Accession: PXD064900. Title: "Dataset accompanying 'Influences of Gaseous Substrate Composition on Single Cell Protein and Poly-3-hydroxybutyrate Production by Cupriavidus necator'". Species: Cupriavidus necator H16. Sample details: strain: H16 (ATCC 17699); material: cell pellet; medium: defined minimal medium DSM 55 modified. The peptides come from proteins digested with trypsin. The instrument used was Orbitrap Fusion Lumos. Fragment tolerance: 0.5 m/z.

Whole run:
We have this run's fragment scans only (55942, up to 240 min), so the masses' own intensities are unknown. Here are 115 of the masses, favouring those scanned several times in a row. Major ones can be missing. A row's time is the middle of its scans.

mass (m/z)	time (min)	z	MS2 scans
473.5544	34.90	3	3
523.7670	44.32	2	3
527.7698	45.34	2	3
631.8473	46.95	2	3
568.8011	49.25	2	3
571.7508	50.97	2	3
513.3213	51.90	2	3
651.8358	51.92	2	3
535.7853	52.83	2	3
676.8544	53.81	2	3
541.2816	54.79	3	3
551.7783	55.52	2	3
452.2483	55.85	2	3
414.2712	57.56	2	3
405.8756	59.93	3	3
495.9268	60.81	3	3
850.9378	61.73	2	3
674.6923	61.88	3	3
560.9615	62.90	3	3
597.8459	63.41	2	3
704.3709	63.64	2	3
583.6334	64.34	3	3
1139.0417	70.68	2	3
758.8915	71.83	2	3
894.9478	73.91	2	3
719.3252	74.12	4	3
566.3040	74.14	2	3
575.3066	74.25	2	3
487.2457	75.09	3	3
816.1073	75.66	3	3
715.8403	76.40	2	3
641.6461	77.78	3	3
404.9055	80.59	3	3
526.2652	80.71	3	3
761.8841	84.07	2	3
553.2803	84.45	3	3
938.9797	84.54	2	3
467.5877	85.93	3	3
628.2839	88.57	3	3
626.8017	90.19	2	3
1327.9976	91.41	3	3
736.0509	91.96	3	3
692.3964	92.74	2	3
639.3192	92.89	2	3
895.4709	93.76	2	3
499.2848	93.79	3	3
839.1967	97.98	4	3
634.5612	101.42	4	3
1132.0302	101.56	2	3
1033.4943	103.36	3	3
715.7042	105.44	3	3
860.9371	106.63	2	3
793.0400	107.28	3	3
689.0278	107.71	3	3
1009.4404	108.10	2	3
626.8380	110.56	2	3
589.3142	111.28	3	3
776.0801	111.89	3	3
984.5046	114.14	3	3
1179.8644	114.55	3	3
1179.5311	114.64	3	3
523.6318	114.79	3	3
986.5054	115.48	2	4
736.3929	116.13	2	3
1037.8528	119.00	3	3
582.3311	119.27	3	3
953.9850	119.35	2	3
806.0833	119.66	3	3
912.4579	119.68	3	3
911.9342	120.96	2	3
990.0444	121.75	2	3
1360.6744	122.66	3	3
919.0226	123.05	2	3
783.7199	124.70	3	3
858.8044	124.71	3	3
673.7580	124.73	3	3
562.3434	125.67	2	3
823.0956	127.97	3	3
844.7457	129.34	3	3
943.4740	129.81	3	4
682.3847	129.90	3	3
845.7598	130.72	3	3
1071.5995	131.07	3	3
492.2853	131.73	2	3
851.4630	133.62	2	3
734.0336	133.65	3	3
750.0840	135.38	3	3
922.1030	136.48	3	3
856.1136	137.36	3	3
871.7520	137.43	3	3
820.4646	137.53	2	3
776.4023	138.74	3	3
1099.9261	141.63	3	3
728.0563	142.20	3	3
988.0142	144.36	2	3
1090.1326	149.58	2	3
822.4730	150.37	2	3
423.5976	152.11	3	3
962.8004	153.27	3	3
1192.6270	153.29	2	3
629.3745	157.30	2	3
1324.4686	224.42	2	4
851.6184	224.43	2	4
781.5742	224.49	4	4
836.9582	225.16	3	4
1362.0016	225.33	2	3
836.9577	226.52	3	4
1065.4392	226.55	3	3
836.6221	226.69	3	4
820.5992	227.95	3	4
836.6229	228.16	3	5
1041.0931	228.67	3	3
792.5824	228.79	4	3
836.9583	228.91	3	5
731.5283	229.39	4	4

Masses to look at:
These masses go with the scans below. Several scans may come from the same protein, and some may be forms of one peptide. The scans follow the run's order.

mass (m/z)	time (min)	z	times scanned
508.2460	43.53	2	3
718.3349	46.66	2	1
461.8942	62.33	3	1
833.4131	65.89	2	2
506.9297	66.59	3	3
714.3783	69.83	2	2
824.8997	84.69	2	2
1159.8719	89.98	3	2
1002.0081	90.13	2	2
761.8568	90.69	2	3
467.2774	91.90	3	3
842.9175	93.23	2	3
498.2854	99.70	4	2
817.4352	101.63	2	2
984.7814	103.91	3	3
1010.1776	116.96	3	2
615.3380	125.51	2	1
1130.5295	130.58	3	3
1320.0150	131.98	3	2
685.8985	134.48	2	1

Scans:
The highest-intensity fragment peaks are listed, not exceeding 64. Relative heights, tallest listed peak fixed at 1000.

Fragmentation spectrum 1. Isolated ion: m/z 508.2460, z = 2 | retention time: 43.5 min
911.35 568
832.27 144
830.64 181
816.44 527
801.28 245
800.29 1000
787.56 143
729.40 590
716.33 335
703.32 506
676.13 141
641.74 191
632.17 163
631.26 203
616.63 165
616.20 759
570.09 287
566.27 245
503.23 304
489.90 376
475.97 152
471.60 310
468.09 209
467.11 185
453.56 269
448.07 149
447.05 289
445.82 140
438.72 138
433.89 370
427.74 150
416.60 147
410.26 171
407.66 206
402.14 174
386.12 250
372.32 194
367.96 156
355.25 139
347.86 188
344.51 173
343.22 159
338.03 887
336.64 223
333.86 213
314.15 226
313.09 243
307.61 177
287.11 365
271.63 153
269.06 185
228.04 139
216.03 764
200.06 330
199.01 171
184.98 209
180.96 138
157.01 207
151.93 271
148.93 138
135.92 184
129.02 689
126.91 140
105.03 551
Assignment: SQAYVEYR, very high
Fragment matches: 338.03 (y2); 467.11 (y3); 566.27 (y4); 729.40 (y5); 800.29 (y6); 216.03 (b2); 287.11 (b3); 199.01 (b2-NH3); 269.06 (b3-H2O); 135.92 (immonium Y); 801.28 (y6 isotope)

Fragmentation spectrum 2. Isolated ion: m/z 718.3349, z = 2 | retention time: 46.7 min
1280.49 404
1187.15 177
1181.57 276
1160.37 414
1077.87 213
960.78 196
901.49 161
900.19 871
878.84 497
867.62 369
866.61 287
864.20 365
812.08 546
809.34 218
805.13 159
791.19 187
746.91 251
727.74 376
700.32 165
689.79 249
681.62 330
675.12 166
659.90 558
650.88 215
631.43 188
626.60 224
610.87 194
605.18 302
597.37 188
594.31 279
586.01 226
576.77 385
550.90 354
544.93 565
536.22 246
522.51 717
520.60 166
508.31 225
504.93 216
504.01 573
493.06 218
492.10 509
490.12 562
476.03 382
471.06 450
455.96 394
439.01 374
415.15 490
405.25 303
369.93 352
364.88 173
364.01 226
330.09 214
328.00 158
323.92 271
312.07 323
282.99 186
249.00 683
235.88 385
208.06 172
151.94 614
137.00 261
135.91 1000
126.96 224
Assignment: M[Oxidation]TSSIPAETPEEK, high
Fragment matches: 405.25 (y3); 900.19 (y8); 550.90 (y10^2+); 594.31 (y11^2+); 249.00 (b2); 536.22 (b5); 1160.37 (b11)

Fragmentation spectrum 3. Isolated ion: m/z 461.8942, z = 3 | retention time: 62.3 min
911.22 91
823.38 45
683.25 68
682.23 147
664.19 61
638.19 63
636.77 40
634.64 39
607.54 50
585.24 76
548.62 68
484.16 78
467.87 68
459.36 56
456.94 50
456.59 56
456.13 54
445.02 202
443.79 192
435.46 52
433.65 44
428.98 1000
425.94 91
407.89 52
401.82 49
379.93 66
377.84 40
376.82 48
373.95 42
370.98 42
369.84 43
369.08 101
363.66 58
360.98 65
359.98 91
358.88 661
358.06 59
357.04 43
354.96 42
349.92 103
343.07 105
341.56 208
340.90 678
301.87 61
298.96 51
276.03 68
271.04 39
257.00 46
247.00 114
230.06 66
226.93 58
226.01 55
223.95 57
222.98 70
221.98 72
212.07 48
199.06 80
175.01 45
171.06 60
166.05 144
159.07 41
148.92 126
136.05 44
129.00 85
Assignment: VM[Oxidation]LLGGDPTDGHR, high
Fragment matches: 175.01 (y1); 369.08 (y3); 484.16 (y4); 585.24 (y5); 682.23 (y6); 341.56 (y6^2+); 911.22 (y9); 428.98 (y12^3+); 247.00 (b2); 683.25 (y6 isotope)

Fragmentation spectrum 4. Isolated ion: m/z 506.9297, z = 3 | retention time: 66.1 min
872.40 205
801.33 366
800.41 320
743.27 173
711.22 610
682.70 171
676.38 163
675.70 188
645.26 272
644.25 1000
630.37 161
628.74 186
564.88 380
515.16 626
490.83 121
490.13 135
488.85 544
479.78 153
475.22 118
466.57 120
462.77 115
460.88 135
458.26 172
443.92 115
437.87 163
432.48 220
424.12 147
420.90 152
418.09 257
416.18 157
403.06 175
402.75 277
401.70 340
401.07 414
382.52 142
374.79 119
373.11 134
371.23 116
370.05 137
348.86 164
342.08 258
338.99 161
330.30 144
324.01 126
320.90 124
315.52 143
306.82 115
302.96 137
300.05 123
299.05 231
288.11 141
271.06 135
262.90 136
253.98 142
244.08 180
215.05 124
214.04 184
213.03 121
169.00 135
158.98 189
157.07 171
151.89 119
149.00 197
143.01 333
Assignment: SSGATERQGASVGRR, low
Fragment matches: 644.25 (y12^2+); 437.87 (b9^2+); 214.04 (b3-H2O); 515.16 (b6-H2O); 157.07 (b2-H2O or y1-H2O)

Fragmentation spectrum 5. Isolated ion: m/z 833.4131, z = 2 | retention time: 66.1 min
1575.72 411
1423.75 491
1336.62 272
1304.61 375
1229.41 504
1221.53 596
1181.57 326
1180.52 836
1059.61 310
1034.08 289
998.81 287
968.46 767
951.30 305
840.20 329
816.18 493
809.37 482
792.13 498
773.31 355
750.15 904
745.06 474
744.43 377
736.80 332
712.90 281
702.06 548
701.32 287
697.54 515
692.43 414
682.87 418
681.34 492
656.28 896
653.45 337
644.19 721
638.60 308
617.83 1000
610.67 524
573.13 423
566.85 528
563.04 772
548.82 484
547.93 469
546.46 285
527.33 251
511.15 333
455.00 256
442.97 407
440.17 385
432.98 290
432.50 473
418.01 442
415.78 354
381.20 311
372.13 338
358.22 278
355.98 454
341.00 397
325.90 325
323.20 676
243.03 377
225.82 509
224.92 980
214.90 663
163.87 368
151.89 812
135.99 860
Assignment: QNENPDQPVVIAADR, very high
Fragment matches: 644.19 (y6); 840.20 (y8); 968.46 (y9); 1180.52 (y11); 1423.75 (y13); 243.03 (b2); 372.13 (b3); 527.33 (y5-H2O); 224.92 (b2-H2O); 214.90 (a2); 1181.57 (y11 isotope)

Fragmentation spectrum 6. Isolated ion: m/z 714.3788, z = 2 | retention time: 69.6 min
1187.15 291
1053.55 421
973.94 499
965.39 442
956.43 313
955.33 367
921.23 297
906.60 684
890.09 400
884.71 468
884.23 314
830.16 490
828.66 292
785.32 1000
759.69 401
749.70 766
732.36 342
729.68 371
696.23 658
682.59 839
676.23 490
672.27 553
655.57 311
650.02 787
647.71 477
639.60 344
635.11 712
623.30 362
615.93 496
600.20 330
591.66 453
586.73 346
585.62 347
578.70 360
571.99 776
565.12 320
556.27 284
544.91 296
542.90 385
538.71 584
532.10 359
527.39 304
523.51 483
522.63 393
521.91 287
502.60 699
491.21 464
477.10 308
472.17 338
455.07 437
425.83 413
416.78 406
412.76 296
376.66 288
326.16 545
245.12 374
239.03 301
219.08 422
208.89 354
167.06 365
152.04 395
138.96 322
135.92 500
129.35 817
Assignment: AGQTDAVITVARPE, very high
Fragment matches: 245.12 (y2); 472.17 (y4); 672.27 (y6); 785.32 (y7); 884.71 (y8)

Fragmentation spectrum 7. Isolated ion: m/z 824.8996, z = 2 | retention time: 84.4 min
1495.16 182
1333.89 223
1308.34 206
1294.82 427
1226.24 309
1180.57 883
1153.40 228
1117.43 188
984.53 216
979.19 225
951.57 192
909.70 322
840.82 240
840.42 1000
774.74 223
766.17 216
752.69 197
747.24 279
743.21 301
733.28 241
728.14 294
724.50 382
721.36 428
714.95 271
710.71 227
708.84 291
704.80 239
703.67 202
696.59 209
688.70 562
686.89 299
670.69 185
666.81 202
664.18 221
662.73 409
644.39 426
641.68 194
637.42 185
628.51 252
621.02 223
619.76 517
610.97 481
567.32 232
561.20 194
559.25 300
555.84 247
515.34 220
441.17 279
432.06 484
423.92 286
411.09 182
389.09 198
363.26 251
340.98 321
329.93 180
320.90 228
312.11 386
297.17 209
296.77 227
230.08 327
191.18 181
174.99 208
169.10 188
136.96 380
Relative to scan 5, this peptide measures about 17.03 Da lighter. Shared peaks include that scan's y6, y8 and y11.
Assignment: [Gln->pyro-Glu]-QNENPDQPVVIAADR, very high
Fragment matches: 174.99 (y1); 432.06 (y4); 644.39 (y6); 743.21 (y7); 840.42 (y8); 1180.57 (y11); 1294.82 (y12); 951.57 (y9-NH3); 664.18 (b6-NH3); 441.17 (a4)

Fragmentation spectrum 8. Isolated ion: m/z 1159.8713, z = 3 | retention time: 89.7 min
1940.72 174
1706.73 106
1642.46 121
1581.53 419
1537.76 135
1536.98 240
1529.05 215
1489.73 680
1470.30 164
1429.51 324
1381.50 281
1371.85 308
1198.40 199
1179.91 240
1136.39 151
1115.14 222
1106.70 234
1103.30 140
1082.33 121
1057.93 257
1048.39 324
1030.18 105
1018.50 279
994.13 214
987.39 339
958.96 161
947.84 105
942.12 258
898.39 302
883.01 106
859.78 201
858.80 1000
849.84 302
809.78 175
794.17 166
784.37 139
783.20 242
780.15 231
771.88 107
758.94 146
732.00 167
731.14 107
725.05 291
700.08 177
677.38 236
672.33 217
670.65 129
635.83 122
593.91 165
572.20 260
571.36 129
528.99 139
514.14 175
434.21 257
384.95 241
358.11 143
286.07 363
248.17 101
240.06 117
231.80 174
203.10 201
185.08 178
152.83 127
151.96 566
Assignment: TTDSPQEDTQESGQEGAPESAQEKYIVPGLER at M+1, high
Fragment matches: 571.36 (y5); 1489.73 (y13); 858.80 (y15^2+); 987.39 (y18^2+); 1536.98 (y28^2+); 203.10 (b2); 1103.30 (b10); 185.08 (b2-H2O); 286.07 (y5^2+ or y2-H2O)

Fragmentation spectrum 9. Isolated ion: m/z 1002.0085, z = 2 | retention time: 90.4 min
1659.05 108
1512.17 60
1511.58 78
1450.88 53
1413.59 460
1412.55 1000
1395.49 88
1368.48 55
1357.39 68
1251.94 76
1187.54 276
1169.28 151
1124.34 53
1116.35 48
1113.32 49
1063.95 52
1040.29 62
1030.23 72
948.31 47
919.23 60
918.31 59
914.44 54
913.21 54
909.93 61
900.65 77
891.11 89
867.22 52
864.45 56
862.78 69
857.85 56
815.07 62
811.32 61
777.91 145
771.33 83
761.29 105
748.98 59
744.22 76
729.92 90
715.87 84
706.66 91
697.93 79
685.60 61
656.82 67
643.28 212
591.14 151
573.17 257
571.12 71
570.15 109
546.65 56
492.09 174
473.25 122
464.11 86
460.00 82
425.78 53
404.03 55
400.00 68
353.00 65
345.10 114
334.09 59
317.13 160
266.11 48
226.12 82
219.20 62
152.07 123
Assignment: SSGIFVPQASDVATPSSQPK, very high
Fragment matches: 643.28 (y6); 744.22 (y7); 914.44 (y9); 1116.35 (y11); 1187.54 (y12); 1412.55 (y14); 706.66 (y14^2+); 1511.58 (y15); 1659.05 (y16); 345.10 (b4); 492.09 (b5); 591.14 (b6); 226.12 (y2-H2O); 1395.49 (y14-NH3); 573.17 (b6-H2O); 317.13 (a4); 464.11 (a5); 1413.59 (y14 isotope)

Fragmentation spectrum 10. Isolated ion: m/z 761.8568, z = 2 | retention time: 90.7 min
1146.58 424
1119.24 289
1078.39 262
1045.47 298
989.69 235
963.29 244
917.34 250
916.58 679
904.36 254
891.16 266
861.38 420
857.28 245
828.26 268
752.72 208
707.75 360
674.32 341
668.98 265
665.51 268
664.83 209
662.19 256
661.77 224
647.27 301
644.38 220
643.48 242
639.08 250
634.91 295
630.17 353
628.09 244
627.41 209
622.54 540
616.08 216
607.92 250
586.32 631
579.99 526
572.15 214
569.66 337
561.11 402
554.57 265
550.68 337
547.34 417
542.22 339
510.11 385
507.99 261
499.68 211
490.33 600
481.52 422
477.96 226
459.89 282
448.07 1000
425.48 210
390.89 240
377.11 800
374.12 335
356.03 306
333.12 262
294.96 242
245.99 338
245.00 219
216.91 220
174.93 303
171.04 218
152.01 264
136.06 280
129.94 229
Assignment: M[Oxidation]NDTEIELIDSAR, very high
Fragment matches: 174.93 (y1); 245.99 (y2); 333.12 (y3); 448.07 (y4); 561.11 (y5); 674.32 (y6); 916.58 (y8); 1045.47 (y9); 1146.58 (y10); 377.11 (b3); 477.96 (b4); 245.00 (b2-NH3); 459.89 (b4-H2O); 752.72 (parent-H2O^2+)

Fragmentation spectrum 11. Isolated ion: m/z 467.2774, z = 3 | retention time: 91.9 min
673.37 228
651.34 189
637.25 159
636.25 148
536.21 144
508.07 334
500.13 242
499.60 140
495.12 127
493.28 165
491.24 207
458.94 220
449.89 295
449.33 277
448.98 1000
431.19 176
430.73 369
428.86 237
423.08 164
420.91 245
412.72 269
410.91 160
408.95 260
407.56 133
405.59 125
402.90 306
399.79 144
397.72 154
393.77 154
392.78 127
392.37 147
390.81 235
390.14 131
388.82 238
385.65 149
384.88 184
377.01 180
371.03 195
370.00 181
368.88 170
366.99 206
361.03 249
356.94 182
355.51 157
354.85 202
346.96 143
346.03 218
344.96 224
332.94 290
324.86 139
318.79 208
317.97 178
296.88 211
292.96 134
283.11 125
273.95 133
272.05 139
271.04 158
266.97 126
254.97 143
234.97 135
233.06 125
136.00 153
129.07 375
Assignment: SAIEHLLKPHVR, high
Fragment matches: 508.07 (y4); 636.25 (y5); 651.34 (b6)

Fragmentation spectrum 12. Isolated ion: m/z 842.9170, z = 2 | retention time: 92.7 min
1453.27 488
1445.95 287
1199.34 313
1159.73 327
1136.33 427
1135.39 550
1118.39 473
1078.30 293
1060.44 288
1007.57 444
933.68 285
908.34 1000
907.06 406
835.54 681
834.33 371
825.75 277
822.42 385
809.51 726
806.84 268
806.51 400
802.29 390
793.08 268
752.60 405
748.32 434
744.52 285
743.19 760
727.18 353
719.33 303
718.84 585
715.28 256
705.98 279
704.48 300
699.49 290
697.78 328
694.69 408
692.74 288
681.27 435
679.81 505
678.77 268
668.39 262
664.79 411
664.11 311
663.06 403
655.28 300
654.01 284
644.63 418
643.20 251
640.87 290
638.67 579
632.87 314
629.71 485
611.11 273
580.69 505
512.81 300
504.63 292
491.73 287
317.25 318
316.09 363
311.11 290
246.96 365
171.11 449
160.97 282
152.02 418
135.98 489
Assignment: LGYTDVQVQNFGTSR, high
Fragment matches: 681.27 (y6); 809.51 (y7); 908.34 (y8); 1135.39 (y10); 171.11 (b2); 1118.39 (b10); 316.09 (b3-H2O); 135.98 (immonium Y); 1136.33 (y10 isotope)

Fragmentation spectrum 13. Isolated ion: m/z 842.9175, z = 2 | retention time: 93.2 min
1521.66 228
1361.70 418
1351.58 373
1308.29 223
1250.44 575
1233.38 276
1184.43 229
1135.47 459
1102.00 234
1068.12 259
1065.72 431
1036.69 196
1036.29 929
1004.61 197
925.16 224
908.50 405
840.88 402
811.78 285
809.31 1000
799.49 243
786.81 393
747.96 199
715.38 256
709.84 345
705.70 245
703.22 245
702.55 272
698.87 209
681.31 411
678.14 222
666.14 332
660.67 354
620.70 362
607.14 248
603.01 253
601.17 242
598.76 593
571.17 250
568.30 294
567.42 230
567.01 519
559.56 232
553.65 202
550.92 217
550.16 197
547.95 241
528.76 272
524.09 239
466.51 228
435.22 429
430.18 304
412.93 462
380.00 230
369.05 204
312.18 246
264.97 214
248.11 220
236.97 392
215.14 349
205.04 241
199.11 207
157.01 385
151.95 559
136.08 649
The same precursor as scan 12. Shared peaks include that scan's y6, y7, y8 and y10.
Assignment: LGYTDVQVQNFGTSR, very high
Fragment matches: 567.01 (y5); 681.31 (y6); 809.31 (y7); 908.50 (y8); 1036.29 (y9); 1135.47 (y10); 568.30 (y10^2+); 1250.44 (y11); 1351.58 (y12); 786.81 (y14^2+); 435.22 (b4); 550.16 (b5); 1004.61 (b9); 157.01 (y1-H2O); 136.08 (immonium Y)

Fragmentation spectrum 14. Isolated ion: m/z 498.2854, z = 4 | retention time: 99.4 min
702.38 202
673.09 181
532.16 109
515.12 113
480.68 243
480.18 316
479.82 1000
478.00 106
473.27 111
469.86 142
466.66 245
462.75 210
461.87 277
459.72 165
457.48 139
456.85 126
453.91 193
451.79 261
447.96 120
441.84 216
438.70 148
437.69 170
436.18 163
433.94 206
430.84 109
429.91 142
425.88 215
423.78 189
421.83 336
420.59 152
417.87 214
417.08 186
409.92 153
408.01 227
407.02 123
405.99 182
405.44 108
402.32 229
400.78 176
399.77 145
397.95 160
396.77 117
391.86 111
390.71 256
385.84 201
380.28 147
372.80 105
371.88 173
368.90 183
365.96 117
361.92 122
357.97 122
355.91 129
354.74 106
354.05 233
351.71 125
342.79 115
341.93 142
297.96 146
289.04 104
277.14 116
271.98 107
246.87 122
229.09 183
Assignment: AAGRPVPARADLLGEVLER, very high
Fragment matches: 702.38 (y6); 480.18 (y13^3+)

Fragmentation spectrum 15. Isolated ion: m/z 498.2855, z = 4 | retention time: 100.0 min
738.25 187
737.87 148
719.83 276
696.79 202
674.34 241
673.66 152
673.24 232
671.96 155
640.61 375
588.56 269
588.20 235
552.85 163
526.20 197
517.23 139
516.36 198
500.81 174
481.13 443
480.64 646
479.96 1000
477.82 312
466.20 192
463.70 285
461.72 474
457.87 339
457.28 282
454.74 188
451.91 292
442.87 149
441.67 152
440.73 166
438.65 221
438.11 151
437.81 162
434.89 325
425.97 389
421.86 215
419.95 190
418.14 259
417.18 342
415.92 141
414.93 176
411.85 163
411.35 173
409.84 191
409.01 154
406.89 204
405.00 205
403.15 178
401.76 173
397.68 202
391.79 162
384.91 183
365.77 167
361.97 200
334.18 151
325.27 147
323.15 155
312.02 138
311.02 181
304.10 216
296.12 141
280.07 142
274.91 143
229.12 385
Assignment: AAGRPVPARADLLGEVLER, very high
Fragment matches: 304.10 (y2); 417.18 (y3); 516.36 (y4); 480.64 (y13^3+); 640.61 (y18^3+); 588.56 (b12^2+); 673.66 (b14^2+); 737.87 (b15^2+)

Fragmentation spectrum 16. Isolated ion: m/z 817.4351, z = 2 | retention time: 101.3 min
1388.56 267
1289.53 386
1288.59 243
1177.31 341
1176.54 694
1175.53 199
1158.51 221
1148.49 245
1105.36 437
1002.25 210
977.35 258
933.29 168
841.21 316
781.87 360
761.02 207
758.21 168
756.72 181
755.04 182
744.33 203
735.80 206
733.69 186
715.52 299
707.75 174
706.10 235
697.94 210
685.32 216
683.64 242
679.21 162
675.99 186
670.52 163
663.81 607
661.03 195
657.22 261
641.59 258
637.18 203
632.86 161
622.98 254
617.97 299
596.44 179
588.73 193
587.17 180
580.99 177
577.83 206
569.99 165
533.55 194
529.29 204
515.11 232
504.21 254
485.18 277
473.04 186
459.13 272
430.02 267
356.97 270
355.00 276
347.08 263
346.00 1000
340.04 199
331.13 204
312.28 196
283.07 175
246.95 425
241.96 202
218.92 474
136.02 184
Assignment: M[Oxidation]VVIAGDAFGQVSPVK, very high
Fragment matches: 430.02 (y4); 529.29 (y5); 657.22 (y6); 1175.53 (y12); 1288.59 (y13); 246.95 (b2); 346.00 (b3); 459.13 (b4); 587.17 (b6); 977.35 (b10); 1105.36 (b11); 1388.56 (b14); 218.92 (a2)

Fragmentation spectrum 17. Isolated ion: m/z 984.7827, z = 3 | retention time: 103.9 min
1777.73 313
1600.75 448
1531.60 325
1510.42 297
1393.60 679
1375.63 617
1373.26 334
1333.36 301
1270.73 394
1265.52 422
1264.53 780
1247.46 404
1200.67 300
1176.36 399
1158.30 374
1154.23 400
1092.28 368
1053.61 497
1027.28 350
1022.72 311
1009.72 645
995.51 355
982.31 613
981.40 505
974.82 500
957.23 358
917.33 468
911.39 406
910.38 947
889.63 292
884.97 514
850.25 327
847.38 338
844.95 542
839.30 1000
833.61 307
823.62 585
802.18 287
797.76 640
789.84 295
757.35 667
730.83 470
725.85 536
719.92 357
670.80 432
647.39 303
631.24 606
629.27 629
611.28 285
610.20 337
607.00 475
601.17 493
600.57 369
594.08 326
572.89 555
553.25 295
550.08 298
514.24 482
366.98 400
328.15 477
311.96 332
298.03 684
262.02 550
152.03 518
Assignment: QAQGGADFAQLAQANSEGPEAAQGGAM[Oxidation]GFR at M+1, high
Fragment matches: 839.30 (y8); 910.38 (y9); 981.40 (y10); 1264.53 (y13); 1393.60 (y14); 797.76 (y16^2+); 833.61 (y17^2+); 1053.61 (y21^2+); 328.15 (b3); 789.84 (y16-NH3^2+); 610.20 (b7-H2O); 911.39 (y9 isotope); 1265.52 (y13 isotope)

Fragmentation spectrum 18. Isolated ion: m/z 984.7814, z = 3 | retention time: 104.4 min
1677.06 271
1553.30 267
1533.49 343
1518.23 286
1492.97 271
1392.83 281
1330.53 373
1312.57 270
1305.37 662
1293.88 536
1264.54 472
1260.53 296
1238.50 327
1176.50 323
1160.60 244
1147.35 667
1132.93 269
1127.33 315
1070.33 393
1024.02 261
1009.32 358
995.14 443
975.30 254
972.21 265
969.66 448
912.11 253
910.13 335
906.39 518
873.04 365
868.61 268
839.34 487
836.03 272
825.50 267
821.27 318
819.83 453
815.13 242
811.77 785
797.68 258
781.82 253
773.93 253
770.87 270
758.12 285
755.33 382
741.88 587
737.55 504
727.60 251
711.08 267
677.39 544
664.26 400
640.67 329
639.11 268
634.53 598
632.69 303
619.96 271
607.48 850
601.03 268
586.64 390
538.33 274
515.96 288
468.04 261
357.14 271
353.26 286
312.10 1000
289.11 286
Assignment: QAQGGADFAQLAQANSEGPEAAQGGAM[Oxidation]GFR at M+1, low
Fragment matches: 711.08 (y7); 839.34 (y8); 910.13 (y9); 1264.54 (y13); 797.68 (y16^2+); 1312.57 (y27^2+); 873.04 (b18^2+); 821.27 (y8-H2O); 727.60 (b15-H2O^2+); 770.87 (b16-H2O^2+); 357.14 (a4)

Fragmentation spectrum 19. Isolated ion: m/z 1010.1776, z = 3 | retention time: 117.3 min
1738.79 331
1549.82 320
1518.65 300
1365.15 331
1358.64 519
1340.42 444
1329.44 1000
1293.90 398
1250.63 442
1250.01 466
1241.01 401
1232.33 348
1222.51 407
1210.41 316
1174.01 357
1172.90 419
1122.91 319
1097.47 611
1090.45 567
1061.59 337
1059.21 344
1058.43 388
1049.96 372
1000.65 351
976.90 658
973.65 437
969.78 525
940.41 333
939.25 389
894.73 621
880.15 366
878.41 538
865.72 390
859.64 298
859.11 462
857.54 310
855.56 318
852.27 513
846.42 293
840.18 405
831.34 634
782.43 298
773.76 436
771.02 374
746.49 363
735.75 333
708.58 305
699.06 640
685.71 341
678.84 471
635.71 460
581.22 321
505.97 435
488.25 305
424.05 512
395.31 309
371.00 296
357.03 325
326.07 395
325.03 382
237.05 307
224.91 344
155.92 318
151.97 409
Assignment: GGQGAASGPTEYNVAQILVRVPENASDAQK at M+1, low; else GGQGAASGPTEYNVAQILVRVPENASDAQ[Deamidated]K, very low; else GGQGAASGPTEYNVAQILVRVPEN[Deamidated]ASDAQK, very low
A deamidated peptide is hard to tell from a heavier isotope of the unmodified one.
Fragment matches, assuming the first: 1058.43 (y10); 1738.79 (y16); 1122.91 (y20^2+); 782.43 (y21^3+); 1250.01 (y23^2+); 1293.90 (y24^2+); 1329.44 (y25^2+); 1365.15 (y26^2+); 371.00 (b5); 1241.01 (b25^2+)

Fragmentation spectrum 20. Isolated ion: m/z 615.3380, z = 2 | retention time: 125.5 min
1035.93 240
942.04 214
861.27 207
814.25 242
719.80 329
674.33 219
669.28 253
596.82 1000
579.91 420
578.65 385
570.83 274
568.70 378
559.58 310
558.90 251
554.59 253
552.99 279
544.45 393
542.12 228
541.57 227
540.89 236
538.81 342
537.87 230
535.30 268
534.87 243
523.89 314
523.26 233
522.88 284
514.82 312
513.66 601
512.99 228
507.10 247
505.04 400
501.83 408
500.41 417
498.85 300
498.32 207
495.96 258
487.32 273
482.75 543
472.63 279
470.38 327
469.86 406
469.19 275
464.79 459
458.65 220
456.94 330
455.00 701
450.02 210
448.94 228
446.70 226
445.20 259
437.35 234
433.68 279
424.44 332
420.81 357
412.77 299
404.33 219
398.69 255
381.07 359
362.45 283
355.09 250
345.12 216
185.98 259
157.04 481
Assignment: none found

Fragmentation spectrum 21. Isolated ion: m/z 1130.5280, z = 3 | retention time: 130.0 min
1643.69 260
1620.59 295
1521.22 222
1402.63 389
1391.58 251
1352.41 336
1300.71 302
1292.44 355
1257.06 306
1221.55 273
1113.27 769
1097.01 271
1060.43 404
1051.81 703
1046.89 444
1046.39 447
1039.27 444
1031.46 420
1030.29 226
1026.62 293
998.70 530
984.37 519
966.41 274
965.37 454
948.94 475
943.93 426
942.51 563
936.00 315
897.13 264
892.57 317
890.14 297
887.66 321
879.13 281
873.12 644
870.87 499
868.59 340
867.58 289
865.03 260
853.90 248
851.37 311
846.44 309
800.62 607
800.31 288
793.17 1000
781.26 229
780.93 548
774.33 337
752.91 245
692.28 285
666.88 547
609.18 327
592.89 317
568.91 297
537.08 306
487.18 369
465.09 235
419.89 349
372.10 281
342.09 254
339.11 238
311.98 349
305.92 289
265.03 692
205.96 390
Assignment: no confident match

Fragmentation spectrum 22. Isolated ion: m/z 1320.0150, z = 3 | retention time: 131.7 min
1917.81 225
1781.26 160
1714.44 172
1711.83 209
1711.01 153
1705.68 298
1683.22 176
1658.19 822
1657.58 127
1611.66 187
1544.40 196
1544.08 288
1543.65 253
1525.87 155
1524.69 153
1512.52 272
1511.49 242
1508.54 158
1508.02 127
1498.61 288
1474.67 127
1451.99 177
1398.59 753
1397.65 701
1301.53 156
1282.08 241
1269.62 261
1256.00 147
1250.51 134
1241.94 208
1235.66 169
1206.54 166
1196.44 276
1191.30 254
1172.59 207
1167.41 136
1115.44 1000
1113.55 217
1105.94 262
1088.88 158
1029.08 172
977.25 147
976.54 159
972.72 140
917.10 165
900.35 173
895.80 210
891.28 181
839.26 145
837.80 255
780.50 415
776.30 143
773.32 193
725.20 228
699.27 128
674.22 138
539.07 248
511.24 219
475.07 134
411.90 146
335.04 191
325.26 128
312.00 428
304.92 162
Assignment: GIYPVDGAVALDGEPLPAEHM[Oxidation]VVLTPGQPATLTATTPSR, high
Fragment matches: 1115.44 (y11); 1397.65 (y14); 1498.61 (y15); 1611.66 (y16); 1711.01 (y17); 1196.44 (y23^2+); 1301.53 (y25^2+); 1451.99 (y28^2+); 1508.54 (y29^2+); 1544.08 (y30^2+); 1657.58 (y33^2+); 773.32 (b8); 674.22 (a7); 1398.59 (y14 isotope)

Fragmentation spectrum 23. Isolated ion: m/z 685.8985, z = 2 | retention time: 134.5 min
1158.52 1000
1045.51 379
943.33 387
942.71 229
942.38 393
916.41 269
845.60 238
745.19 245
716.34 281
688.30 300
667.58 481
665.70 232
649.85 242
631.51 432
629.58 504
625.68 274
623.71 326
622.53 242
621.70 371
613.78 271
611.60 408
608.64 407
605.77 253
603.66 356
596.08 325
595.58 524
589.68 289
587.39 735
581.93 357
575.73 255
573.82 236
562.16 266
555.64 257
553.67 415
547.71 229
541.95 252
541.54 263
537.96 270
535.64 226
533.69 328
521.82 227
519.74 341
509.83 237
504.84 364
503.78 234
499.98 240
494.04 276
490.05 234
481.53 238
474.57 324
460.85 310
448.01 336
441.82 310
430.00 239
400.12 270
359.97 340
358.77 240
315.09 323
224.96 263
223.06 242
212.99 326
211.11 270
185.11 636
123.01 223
Assignment: VLLEDLSLAELR, high
Fragment matches: 688.30 (y6); 916.41 (y8); 1045.51 (y9); 1158.52 (y10); 212.99 (b2); 400.12 (y3-NH3); 185.11 (a2)

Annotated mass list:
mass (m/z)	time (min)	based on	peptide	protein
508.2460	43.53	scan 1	SQAYVEYR	surA
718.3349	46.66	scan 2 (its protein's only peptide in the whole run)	M[Oxidation]TSSIPAETPEEK	SDR family NAD(P)-dependent oxidoreductase (Q0K3E0) (rests on one peptide)
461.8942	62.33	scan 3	VM[Oxidation]LLGGDPTDGHR	Pirin family protein (Q0KER5)
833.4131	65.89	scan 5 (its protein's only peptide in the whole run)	QNENPDQPVVIAADR	exbD2 (rests on one peptide)
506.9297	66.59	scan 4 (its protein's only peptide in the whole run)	SSGATERQGASVGRR (only a guess)	Transposase (A0A367PLK0), if the peptide is right (rests on one peptide)
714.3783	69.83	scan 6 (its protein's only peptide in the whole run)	AGQTDAVITVARPE	Uncharacterized protein (Q0KCZ8) (rests on one peptide)
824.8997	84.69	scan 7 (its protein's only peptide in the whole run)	[Gln->pyro-Glu]-QNENPDQPVVIAADR	exbD2 (rests on one peptide)
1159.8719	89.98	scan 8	TTDSPQEDTQESGQEGAPESAQEKYIVPGLER at M+1	IclR family transcriptional regulator (Q0K380)
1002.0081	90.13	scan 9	SSGIFVPQASDVATPSSQPK	surA
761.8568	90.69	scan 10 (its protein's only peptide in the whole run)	M[Oxidation]NDTEIELIDSAR	ribA (rests on one peptide)
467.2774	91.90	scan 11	SAIEHLLKPHVR	Pirin family protein (Q0KER5)
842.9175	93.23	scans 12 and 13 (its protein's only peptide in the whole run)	LGYTDVQVQNFGTSR	secF (rests on one peptide)
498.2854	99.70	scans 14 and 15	AAGRPVPARADLLGEVLER	surA
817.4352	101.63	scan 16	M[Oxidation]VVIAGDAFGQVSPVK	Pirin family protein (Q0KER5)
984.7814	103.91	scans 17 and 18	QAQGGADFAQLAQANSEGPEAAQGGAM[Oxidation]GFR at M+1	surA
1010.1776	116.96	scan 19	GGQGAASGPTEYNVAQILVRVPENASDAQK at M+1 (only a guess)	surA, if the peptide is right
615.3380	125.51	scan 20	no label	-
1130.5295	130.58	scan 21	no label	-
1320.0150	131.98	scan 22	GIYPVDGAVALDGEPLPAEHM[Oxidation]VVLTPGQPATLTATTPSR	Pirin family protein (Q0KER5)
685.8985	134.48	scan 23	VLLEDLSLAELR	IclR family transcriptional regulator (Q0K380)

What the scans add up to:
- Scans 1, 9, 14, 15 and 17: 4 peptides of Chaperone SurA (surA, Q0KEA9). These scans cover residues 45-64, 109-127, 261-290 and 479-486 of its 491 residues. Scans 18 and 19 may belong here too.
- Scans 3, 11, 16 and 22: 4 peptides of Pirin family protein (H16_A0355, Q0KER5). These scans cover residues 2-13, 154-169 and 197-248 of its 291 residues.
- Scans 8 and 23: 2 peptides of IclR family transcriptional regulator (H16_B0747, Q0K380). These scans cover residues 2-33 and 166-177 of its 283 residues.